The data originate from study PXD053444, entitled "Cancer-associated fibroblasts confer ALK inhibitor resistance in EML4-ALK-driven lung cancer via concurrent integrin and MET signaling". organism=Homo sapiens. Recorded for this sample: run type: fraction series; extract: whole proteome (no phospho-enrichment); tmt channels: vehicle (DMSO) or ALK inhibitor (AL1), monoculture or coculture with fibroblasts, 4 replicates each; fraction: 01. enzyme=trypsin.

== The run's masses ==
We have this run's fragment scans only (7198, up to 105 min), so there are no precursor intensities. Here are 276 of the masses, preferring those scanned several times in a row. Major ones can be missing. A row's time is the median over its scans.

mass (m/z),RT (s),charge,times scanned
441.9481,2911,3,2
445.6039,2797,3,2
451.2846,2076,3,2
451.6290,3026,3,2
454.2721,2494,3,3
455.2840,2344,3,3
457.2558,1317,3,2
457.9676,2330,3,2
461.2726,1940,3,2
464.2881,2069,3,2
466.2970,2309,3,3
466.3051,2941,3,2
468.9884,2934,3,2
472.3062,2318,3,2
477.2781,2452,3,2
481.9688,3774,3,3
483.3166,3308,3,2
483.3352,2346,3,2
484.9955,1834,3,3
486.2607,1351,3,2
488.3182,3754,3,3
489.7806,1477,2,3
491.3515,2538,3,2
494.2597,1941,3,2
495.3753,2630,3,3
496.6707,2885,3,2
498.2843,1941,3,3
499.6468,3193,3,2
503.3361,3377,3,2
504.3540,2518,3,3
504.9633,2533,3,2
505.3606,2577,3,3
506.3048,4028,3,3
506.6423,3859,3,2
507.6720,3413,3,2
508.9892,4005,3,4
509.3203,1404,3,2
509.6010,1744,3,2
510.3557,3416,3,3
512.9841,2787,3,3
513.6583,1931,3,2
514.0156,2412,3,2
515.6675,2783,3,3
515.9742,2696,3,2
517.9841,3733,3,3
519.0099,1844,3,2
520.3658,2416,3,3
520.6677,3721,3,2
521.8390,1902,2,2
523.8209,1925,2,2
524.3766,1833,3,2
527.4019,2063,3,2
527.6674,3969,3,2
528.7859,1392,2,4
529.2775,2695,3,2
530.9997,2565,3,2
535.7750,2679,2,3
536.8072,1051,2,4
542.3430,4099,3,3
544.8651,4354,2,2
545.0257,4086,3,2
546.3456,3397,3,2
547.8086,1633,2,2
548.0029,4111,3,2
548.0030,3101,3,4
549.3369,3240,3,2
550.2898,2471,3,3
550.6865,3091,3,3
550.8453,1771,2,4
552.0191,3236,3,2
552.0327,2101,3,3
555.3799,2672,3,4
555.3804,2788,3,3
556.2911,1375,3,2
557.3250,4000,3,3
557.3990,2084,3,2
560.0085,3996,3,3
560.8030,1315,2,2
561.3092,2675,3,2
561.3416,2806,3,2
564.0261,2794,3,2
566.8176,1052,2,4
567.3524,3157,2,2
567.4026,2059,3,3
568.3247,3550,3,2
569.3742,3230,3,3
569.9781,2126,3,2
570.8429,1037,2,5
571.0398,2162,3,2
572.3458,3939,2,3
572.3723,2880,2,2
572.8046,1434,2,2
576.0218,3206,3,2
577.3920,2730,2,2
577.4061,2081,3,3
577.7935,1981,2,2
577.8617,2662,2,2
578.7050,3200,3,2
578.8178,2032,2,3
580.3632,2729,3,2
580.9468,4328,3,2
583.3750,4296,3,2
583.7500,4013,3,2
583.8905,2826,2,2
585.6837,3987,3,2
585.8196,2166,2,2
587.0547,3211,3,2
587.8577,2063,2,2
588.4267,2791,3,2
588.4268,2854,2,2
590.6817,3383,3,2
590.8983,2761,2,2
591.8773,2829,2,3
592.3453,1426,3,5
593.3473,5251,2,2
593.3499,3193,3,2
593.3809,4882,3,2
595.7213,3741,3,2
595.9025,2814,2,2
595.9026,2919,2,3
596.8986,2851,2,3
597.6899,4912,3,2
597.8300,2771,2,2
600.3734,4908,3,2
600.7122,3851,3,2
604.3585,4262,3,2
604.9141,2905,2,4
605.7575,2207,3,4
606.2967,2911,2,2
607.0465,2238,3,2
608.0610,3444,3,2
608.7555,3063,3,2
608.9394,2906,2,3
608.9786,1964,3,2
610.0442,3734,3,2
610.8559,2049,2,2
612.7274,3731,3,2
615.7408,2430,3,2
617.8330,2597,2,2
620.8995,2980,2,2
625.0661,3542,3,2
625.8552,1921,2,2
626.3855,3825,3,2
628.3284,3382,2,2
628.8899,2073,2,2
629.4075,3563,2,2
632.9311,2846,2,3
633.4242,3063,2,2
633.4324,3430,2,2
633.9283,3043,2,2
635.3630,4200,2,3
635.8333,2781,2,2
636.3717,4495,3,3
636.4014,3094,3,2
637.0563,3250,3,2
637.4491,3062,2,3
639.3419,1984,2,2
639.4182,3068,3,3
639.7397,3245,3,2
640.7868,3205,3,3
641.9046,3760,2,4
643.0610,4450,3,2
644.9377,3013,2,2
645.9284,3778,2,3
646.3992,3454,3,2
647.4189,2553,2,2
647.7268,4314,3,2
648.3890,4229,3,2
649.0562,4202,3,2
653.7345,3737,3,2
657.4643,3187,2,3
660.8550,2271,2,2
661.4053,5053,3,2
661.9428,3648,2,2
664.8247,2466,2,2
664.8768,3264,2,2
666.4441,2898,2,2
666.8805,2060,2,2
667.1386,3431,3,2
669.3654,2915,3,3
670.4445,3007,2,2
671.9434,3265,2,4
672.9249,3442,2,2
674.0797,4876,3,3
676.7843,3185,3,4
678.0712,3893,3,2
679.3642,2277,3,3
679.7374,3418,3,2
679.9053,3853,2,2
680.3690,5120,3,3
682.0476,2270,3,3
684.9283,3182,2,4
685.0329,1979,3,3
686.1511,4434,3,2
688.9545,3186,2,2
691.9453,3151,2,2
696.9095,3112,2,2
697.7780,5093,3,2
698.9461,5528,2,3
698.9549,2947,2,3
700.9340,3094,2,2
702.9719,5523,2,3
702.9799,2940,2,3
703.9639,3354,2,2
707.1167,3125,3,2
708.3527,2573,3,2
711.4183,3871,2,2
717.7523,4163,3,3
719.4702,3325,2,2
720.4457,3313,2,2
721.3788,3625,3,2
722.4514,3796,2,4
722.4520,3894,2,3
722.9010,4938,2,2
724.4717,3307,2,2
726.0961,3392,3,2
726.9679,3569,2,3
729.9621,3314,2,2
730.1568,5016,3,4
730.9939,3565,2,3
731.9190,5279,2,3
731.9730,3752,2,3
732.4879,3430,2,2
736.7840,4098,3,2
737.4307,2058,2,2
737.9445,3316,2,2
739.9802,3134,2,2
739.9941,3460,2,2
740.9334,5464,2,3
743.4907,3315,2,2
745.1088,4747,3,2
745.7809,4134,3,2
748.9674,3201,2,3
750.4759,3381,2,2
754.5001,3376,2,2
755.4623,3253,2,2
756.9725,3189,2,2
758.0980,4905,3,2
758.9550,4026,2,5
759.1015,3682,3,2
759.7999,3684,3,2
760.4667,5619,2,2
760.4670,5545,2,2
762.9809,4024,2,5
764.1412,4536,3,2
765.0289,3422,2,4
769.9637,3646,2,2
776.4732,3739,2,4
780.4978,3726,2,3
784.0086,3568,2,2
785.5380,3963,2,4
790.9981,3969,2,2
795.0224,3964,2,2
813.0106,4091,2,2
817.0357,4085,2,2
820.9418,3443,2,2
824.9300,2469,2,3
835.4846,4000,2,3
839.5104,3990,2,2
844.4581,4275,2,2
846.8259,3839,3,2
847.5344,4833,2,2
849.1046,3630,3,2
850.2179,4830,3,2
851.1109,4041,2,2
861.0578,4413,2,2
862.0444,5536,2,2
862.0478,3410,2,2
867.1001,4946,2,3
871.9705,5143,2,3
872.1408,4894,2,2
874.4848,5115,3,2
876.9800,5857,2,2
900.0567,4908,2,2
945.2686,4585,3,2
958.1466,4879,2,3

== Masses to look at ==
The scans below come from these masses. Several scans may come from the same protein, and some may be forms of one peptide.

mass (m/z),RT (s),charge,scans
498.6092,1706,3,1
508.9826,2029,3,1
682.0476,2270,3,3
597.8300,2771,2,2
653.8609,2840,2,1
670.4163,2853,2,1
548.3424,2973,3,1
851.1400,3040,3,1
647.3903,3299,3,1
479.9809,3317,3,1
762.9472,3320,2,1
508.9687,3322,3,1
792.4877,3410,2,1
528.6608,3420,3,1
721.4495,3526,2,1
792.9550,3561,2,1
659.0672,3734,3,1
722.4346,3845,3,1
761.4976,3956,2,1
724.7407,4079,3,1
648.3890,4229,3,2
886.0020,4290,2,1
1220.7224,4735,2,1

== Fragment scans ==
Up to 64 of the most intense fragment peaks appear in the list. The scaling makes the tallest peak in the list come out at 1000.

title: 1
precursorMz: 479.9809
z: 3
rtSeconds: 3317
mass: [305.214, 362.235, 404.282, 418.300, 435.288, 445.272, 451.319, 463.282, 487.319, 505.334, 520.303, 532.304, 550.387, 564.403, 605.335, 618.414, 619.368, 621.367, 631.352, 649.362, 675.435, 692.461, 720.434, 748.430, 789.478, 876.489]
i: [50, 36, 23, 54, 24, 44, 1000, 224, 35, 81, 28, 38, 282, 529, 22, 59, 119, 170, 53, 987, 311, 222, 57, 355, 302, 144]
Likeliest peptide: [+304.2071]-ISIGNVVK[+304.2071]
Match confidence: 99%
Competing matches: n/a
Fragment matches: [(451.319, "y1"), (550.387, "y2"), (418.300, "b1"), (505.334, "b2"), (618.414, "b3"), (675.435, "b4"), (789.478, "b5"), (487.319, "b2-H2O"), (305.214, "intact tag")]

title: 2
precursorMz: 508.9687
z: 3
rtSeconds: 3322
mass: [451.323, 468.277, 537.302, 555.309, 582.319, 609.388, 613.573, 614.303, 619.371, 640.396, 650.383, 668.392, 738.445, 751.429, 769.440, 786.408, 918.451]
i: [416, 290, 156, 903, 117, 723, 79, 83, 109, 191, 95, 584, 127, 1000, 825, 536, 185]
Likeliest peptide: [+304.2071]-YSITFTGK[+304.2071]
Match confidence: 99%
Competing matches: n/a
Fragment matches: [(451.323, "y1"), (609.388, "y3"), (468.277, "b1"), (555.309, "b2"), (668.392, "b3"), (769.440, "b4"), (738.445, "y4-H2O"), (537.302, "b2-H2O"), (650.383, "b3-H2O"), (751.429, "b4-H2O"), (640.396, "a3")]

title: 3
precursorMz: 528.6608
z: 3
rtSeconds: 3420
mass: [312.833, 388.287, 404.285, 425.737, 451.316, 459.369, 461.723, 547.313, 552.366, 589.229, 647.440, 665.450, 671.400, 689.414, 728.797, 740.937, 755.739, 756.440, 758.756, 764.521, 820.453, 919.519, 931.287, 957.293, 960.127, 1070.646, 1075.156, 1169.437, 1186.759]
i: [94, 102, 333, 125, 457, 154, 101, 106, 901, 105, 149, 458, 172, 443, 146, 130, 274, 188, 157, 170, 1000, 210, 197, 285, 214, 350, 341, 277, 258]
Likeliest peptide: [+304.2071]-VPTSMVLTK[+304.2071]
Match confidence: 99%
Competing matches: n/a
Fragment matches: [(451.316, "y1"), (552.366, "y2"), (665.450, "y3"), (764.521, "y4"), (404.285, "b1"), (689.414, "b4"), (820.453, "b5"), (919.519, "b6"), (647.440, "y3-H2O"), (671.400, "b4-H2O")]

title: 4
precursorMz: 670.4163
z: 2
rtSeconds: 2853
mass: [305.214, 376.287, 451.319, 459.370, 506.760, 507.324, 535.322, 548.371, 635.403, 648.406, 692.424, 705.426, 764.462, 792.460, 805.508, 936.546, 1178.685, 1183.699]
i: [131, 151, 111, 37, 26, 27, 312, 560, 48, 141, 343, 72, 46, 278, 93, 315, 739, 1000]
Likeliest peptide: [+304.2071]-VMIGSPK[+304.2071]
Match confidence: 99%
Competing matches: n/a
Fragment matches: [(451.319, "y1"), (548.371, "y2"), (635.403, "y3"), (692.424, "y4"), (805.508, "y5"), (936.546, "y6"), (535.322, "b2"), (648.406, "b3"), (705.426, "b4"), (792.460, "b5"), (376.287, "a1"), (507.324, "a2"), (764.462, "a5"), (305.214, "intact tag")]

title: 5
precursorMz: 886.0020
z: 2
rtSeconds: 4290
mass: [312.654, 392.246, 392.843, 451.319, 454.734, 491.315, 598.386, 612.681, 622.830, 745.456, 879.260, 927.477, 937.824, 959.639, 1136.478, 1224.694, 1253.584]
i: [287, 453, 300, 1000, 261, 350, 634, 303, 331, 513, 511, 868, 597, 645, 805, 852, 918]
Likeliest peptide: [+304.2071]-SVSFSDVFFK[+304.2071]
Match confidence: 90%
Competing matches: n/a
Fragment matches: [(451.319, "y1"), (598.386, "y2"), (745.456, "y3"), (392.246, "b1"), (491.315, "b2"), (927.477, "b6")]

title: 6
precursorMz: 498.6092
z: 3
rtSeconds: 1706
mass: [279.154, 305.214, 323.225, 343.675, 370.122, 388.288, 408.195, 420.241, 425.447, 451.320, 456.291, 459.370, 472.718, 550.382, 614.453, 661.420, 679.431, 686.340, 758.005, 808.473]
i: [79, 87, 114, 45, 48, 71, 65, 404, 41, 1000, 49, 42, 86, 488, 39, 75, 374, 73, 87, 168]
Likeliest peptide: [+304.2071]-N[+0.9840]HEEEVK[+304.2071]
Match confidence: 99%
Competing matches: n/a
Fragment matches: [(451.320, "y1"), (679.431, "y3"), (808.473, "y4"), (420.241, "b1"), (279.154, "b2 2+"), (686.340, "b3"), (343.675, "b3 2+"), (408.195, "b4 2+"), (472.718, "b5 2+"), (661.420, "y3-H2O"), (305.214, "intact tag")]

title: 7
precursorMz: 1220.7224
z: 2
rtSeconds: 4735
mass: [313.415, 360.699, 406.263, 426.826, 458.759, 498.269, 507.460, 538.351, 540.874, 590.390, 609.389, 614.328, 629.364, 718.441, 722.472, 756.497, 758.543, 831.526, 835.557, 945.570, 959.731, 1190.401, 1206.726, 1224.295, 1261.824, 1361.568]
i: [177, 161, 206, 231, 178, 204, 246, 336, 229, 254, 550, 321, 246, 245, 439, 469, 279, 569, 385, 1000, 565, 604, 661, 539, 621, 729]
Likeliest peptide: [+304.2071]-TLAQLNPESSLFIIASK[+304.2071]
Match confidence: 99%
Competing matches: n/a
Fragment matches: [(538.351, "y2"), (609.389, "y3"), (722.472, "y4"), (835.557, "y5"), (406.263, "b1"), (718.441, "b4"), (831.526, "b5"), (945.570, "b6")]

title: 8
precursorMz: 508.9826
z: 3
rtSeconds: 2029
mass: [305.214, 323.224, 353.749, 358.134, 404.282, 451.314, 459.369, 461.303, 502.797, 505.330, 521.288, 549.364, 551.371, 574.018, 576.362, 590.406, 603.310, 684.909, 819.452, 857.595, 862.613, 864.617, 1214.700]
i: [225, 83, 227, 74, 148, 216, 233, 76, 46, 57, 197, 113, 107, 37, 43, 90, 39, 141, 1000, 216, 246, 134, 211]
Likeliest peptide: [+304.2071]-VTAQDVRK[+304.2071]
Match confidence: 95%
Competing matches: n/a
Fragment matches: [(451.314, "y1"), (353.749, "y3 2+"), (404.282, "b1"), (505.330, "b2"), (576.362, "b3"), (819.452, "b5"), (305.214, "intact tag")]

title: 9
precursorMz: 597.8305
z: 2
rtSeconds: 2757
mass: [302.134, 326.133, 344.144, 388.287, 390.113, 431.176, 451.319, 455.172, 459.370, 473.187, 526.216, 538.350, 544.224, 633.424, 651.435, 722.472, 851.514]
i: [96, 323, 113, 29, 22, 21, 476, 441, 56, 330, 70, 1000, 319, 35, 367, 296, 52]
Likeliest peptide: [+42.0106]-AETEALSK[+304.2071]
Match confidence: 99%
Competing matches: n/a
Fragment matches: [(451.319, "y1"), (538.350, "y2"), (651.435, "y3"), (722.472, "y4"), (851.514, "y5"), (344.144, "b3"), (473.187, "b4"), (544.224, "b5"), (633.424, "y3-H2O"), (326.133, "b3-H2O"), (455.172, "b4-H2O"), (526.216, "b5-H2O"), (302.134, "internal TEA"), (431.176, "internal ETEA")]

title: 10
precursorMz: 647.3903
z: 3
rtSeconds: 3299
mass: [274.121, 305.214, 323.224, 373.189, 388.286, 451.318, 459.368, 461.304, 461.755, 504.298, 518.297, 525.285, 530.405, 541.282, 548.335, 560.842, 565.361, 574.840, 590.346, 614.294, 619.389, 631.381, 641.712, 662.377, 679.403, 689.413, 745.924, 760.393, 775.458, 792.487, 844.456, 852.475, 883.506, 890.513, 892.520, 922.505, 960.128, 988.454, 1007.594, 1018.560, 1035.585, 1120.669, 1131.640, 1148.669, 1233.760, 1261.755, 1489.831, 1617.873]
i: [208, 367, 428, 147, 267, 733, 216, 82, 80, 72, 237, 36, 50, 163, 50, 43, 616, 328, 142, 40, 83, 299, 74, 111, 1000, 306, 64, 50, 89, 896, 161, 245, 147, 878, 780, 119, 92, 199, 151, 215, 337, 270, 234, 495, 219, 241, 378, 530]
Likeliest peptide: [+304.2071]-REGFQLLLNNK[+304.2071]
Match confidence: 99%
Competing matches: n/a
Fragment matches: [(451.318, "y1"), (565.361, "y2"), (679.403, "y3"), (792.487, "y4"), (922.505, "b5"), (461.755, "b5 2+"), (1035.585, "b6"), (518.297, "b6 2+"), (1148.669, "b7"), (574.840, "b7 2+"), (1261.755, "b8"), (631.381, "b8 2+"), (1489.831, "b10"), (548.335, "y2-NH3"), (662.377, "y3-NH3"), (775.458, "y4-NH3"), (1018.560, "b6-NH3"), (1131.640, "b7-NH3"), (1007.594, "a6"), (1120.669, "a7"), (1233.760, "a8"), (641.712, "prec-NH3 3+"), (305.214, "intact tag")]

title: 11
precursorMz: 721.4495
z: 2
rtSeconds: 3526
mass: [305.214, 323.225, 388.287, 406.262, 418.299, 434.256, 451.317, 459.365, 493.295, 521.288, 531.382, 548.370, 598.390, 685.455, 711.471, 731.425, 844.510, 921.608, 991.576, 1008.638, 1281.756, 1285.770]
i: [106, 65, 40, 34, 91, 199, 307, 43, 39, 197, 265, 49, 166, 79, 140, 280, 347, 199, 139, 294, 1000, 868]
Likeliest peptide: [+304.2071]-ESPLLFK[+304.2071]
Match confidence: 75%
Competing matches: n/a
Fragment matches: [(451.317, "y1"), (598.390, "y2"), (711.471, "y3"), (921.608, "y5"), (1008.638, "y6"), (434.256, "b1"), (521.288, "b2"), (731.425, "b4"), (844.510, "b5"), (991.576, "b6"), (406.262, "a1"), (493.295, "a2"), (305.214, "intact tag")]

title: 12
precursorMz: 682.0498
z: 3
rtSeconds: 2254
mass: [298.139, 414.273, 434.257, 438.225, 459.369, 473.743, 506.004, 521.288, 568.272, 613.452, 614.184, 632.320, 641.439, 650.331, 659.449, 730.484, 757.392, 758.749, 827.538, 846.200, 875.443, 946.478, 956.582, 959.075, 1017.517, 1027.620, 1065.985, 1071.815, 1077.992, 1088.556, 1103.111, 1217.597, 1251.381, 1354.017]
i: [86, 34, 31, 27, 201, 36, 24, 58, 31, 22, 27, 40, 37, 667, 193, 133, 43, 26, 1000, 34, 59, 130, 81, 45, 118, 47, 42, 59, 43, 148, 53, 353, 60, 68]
Likeliest peptide: unknown

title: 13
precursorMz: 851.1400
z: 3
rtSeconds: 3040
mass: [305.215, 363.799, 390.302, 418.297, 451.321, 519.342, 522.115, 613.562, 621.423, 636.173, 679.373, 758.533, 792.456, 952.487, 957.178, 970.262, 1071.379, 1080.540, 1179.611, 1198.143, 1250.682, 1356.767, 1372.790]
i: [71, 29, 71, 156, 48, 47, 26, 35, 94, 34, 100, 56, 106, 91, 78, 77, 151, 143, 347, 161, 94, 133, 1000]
Likeliest peptide: [+304.2071]-ITC[+57.0215]LC[+57.0215]QVPQNAANRGLK[+304.2071]
Match confidence: 99%
Competing matches: n/a
Fragment matches: [(451.321, "y1"), (621.423, "y3"), (1372.790, "y10"), (418.297, "b1"), (519.342, "b2"), (679.373, "b3"), (792.456, "b4"), (952.487, "b5"), (1080.540, "b6"), (1179.611, "b7"), (390.302, "a1"), (305.215, "intact tag")]

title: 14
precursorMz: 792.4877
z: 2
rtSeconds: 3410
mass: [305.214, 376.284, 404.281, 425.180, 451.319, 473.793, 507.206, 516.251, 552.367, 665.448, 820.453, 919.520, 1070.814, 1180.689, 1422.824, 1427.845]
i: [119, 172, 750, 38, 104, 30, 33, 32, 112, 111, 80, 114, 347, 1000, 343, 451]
Same neutral mass as scan 3, at another charge and at about the same time. Recurring here: scan 3's b1, b5, b6, y1, y2 and y3.
Likeliest peptide: [+304.2071]-VPTSMVLTK[+304.2071]
Match confidence: 99%
Competing matches: n/a
Fragment matches: [(451.319, "y1"), (552.367, "y2"), (665.448, "y3"), (1180.689, "y8"), (404.281, "b1"), (820.453, "b5"), (919.520, "b6"), (376.284, "a1"), (516.251, "internal PTSMV"), (305.214, "intact tag")]

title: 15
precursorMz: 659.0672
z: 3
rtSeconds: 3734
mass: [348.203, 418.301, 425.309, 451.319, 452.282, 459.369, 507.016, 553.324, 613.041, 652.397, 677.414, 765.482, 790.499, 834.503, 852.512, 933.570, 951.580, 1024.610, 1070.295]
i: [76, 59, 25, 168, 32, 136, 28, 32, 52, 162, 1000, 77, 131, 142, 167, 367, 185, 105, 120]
Likeliest peptide: [+304.2071]-FTVISVPHLPEK[+304.2071]
Match confidence: 99%
Competing matches: n/a
Fragment matches: [(451.319, "y1"), (677.414, "y3"), (790.499, "y4"), (1024.610, "y6"), (452.282, "b1"), (553.324, "b2"), (652.397, "b3"), (765.482, "b4"), (852.512, "b5"), (951.580, "b6"), (834.503, "b5-H2O"), (933.570, "b6-H2O"), (348.203, "internal PHL")]

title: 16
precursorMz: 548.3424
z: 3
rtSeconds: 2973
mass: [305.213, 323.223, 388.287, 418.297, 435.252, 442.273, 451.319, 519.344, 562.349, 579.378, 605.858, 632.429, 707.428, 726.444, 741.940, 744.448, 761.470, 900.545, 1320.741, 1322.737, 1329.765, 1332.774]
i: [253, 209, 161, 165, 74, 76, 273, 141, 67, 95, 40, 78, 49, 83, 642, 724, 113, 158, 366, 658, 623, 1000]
Likeliest peptide: [+304.2071]-LTLERFQK[+304.2071]
Match confidence: 99%
Competing matches: n/a
Fragment matches: [(451.319, "y1"), (579.378, "y2"), (726.444, "y3"), (418.297, "b1"), (519.344, "b2"), (632.429, "b3"), (761.470, "b4"), (562.349, "y2-NH3"), (900.545, "b5-NH3"), (305.213, "intact tag")]

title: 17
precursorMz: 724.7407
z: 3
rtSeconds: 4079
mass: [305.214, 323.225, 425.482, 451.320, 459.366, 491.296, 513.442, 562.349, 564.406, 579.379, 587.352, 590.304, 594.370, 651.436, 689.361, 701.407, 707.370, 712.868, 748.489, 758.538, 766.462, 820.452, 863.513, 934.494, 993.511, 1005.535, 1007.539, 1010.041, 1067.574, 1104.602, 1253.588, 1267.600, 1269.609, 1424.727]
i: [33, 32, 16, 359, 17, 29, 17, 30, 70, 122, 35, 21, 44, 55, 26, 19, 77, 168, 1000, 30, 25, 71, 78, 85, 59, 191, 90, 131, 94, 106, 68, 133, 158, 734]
Likeliest peptide: [+304.2071]-ARWYEWLDPSIK[+304.2071]
Match confidence: 90%
Competing matches: n/a
Fragment matches: [(451.320, "y1"), (564.406, "y2"), (651.436, "y3"), (748.489, "y4"), (863.513, "y5"), (1424.727, "b8"), (712.868, "b8 2+"), (701.407, "b3-NH3"), (993.511, "b5-NH3"), (590.304, "b6-NH3 2+"), (305.214, "intact tag")]

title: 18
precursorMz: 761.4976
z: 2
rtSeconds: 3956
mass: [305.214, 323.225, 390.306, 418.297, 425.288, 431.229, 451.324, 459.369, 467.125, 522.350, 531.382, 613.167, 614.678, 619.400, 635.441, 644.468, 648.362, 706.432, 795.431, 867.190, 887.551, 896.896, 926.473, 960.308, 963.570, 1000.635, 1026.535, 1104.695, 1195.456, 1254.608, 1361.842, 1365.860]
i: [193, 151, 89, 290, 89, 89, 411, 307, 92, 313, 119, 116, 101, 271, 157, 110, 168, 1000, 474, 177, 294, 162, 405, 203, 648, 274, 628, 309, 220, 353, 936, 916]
Likeliest peptide: [+304.2071]-LLLNELAK[+304.2071]
Match confidence: 95%
Competing matches: n/a
Fragment matches: [(451.324, "y1"), (635.441, "y3"), (1104.695, "y7"), (418.297, "b1"), (531.382, "b2"), (644.468, "b3"), (887.551, "b5"), (1000.635, "b6"), (390.306, "a1"), (305.214, "intact tag")]

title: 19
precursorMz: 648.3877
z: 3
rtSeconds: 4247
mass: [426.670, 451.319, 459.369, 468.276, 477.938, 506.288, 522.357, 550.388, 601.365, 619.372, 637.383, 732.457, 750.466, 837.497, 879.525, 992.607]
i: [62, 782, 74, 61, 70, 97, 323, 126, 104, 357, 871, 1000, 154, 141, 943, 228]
Likeliest peptide: [+304.2071]-NSILFLNSLDAK[+304.2071]
Match confidence: 99%
Competing matches: n/a
Fragment matches: [(451.319, "y1"), (522.357, "y2"), (637.383, "y3"), (750.466, "y4"), (837.497, "y5"), (506.288, "b2"), (619.372, "b3"), (732.457, "b4"), (879.525, "b5"), (992.607, "b6"), (601.365, "b3-H2O")]

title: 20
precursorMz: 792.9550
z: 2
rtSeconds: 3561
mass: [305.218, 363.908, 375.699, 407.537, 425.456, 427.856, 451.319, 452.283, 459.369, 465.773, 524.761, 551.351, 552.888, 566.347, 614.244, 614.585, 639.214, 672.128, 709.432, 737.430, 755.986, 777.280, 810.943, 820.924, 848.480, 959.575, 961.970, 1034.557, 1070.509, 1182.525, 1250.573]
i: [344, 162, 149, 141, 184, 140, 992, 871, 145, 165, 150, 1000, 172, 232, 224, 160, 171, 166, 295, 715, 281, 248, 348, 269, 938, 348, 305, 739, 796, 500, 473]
Likeliest peptide: [+304.2071]-FVWGPQDK[+304.2071]
Match confidence: 95%
Competing matches: n/a
Fragment matches: [(451.319, "y1"), (566.347, "y2"), (848.480, "y5"), (1034.557, "y6"), (452.283, "b1"), (551.351, "b2"), (737.430, "b3"), (709.432, "a3")]

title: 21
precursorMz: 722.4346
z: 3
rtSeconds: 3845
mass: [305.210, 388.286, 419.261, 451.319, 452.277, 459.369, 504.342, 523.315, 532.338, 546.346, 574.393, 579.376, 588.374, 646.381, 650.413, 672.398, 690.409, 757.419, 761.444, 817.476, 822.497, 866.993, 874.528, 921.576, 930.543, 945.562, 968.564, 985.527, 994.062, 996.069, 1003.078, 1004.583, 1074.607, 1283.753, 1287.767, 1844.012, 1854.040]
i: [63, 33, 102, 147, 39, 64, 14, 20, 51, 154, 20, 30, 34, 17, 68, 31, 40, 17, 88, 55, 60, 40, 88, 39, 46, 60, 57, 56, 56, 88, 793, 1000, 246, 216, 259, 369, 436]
Likeliest peptide: [+304.2071]-NLGTALAELRTAAQK[+304.2071]
Match confidence: 99%
Competing matches: n/a
Fragment matches: [(451.319, "y1"), (579.376, "y2"), (650.413, "y3"), (822.497, "y5"), (546.346, "y7 2+"), (646.381, "y9 2+"), (817.476, "y13 2+"), (419.261, "b1"), (532.338, "b2"), (690.409, "b4"), (761.444, "b5"), (874.528, "b6"), (945.562, "b7"), (1074.607, "b8"), (672.398, "b10 2+"), (504.342, "a2")]

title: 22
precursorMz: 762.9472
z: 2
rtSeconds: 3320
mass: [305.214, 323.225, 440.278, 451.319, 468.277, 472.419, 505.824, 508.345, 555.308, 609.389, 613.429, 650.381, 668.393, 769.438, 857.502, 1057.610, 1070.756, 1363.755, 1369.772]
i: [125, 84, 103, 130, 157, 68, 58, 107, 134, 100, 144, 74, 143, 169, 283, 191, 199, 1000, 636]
The same neutral mass as scan 2, in a different charge state and at about the same time. Recurring here: that scan's b1, b2, b3, b4, y1 and y3.
Likeliest peptide: [+304.2071]-YSITFTGK[+304.2071]
Match confidence: 99%
Competing matches: n/a
Fragment matches: [(451.319, "y1"), (508.345, "y2"), (609.389, "y3"), (857.502, "y5"), (1057.610, "y7"), (468.277, "b1"), (555.308, "b2"), (668.393, "b3"), (769.438, "b4"), (650.381, "b3-H2O"), (440.278, "a1"), (305.214, "intact tag")]

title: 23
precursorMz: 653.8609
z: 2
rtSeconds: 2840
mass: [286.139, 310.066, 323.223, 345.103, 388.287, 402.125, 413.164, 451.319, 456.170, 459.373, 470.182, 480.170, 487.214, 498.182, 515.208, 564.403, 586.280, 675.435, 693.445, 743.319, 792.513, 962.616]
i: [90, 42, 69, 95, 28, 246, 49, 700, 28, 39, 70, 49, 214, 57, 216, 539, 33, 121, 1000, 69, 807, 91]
Likeliest peptide: [+42.0106]-QTDNLELK[+304.2071]
Match confidence: 90%
Competing matches: n/a
Fragment matches: [(451.319, "y1"), (564.403, "y2"), (693.445, "y3"), (743.319, "b6"), (675.435, "y3-H2O")]

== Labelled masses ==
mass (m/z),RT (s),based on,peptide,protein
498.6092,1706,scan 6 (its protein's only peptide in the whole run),[+304.2071]-N[+0.9840]HEEEVK[+304.2071],KRT18 (or a close relative) (rests on one peptide)
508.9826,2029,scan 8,[+304.2071]-VTAQDVRK[+304.2071],MSN
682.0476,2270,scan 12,not assigned,-
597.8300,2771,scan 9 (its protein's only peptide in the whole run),[+42.0106]-AETEALSK[+304.2071],HTATIP2 (rests on one peptide)
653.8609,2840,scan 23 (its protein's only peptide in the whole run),[+42.0106]-QTDNLELK[+304.2071],AP1B1 (or a close relative) (rests on one peptide)
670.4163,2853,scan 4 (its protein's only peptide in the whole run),[+304.2071]-VMIGSPK[+304.2071],TNS3 (rests on one peptide)
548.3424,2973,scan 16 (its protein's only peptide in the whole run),[+304.2071]-LTLERFQK[+304.2071],NUDCD2 (rests on one peptide)
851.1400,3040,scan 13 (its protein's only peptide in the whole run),[+304.2071]-ITC[+57.0215]LC[+57.0215]QVPQNAANRGLK[+304.2071],AARS1 (rests on one peptide)
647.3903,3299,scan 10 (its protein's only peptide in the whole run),[+304.2071]-REGFQLLLNNK[+304.2071],RMDN3 (rests on one peptide)
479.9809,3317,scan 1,[+304.2071]-ISIGNVVK[+304.2071],TLN1
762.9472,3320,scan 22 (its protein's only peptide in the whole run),[+304.2071]-YSITFTGK[+304.2071],SPON2 (rests on one peptide)
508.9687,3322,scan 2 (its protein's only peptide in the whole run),[+304.2071]-YSITFTGK[+304.2071],SPON2 (rests on one peptide)
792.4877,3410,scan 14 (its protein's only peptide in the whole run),[+304.2071]-VPTSMVLTK[+304.2071],MAVS (rests on one peptide)
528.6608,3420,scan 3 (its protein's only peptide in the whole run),[+304.2071]-VPTSMVLTK[+304.2071],MAVS (rests on one peptide)
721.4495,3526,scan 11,[+304.2071]-ESPLLFK[+304.2071] (uncertain),"MSN, if the peptide is right"
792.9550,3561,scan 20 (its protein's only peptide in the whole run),[+304.2071]-FVWGPQDK[+304.2071],OGFR (rests on one peptide)
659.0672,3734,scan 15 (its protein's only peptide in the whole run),[+304.2071]-FTVISVPHLPEK[+304.2071],SNX33 (rests on one peptide)
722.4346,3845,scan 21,[+304.2071]-NLGTALAELRTAAQK[+304.2071],TLN1
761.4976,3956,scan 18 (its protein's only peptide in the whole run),[+304.2071]-LLLNELAK[+304.2071],MTCL2 (rests on one peptide)
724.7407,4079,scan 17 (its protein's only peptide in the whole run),[+304.2071]-ARWYEWLDPSIK[+304.2071],CDC5L (rests on one peptide)
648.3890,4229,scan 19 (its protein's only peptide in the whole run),[+304.2071]-NSILFLNSLDAK[+304.2071],DNAJC10 (rests on one peptide)
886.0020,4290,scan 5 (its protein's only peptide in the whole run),[+304.2071]-SVSFSDVFFK[+304.2071],NDUFB3 (rests on one peptide)
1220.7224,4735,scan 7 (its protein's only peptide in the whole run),[+304.2071]-TLAQLNPESSLFIIASK[+304.2071],GPI (rests on one peptide)

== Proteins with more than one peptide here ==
- Scans 1 and 21: 2 peptides of Talin-1 (TLN1, Q9Y490). These scans cover residues 8-15 and 1026-1040 of its 2541 residues.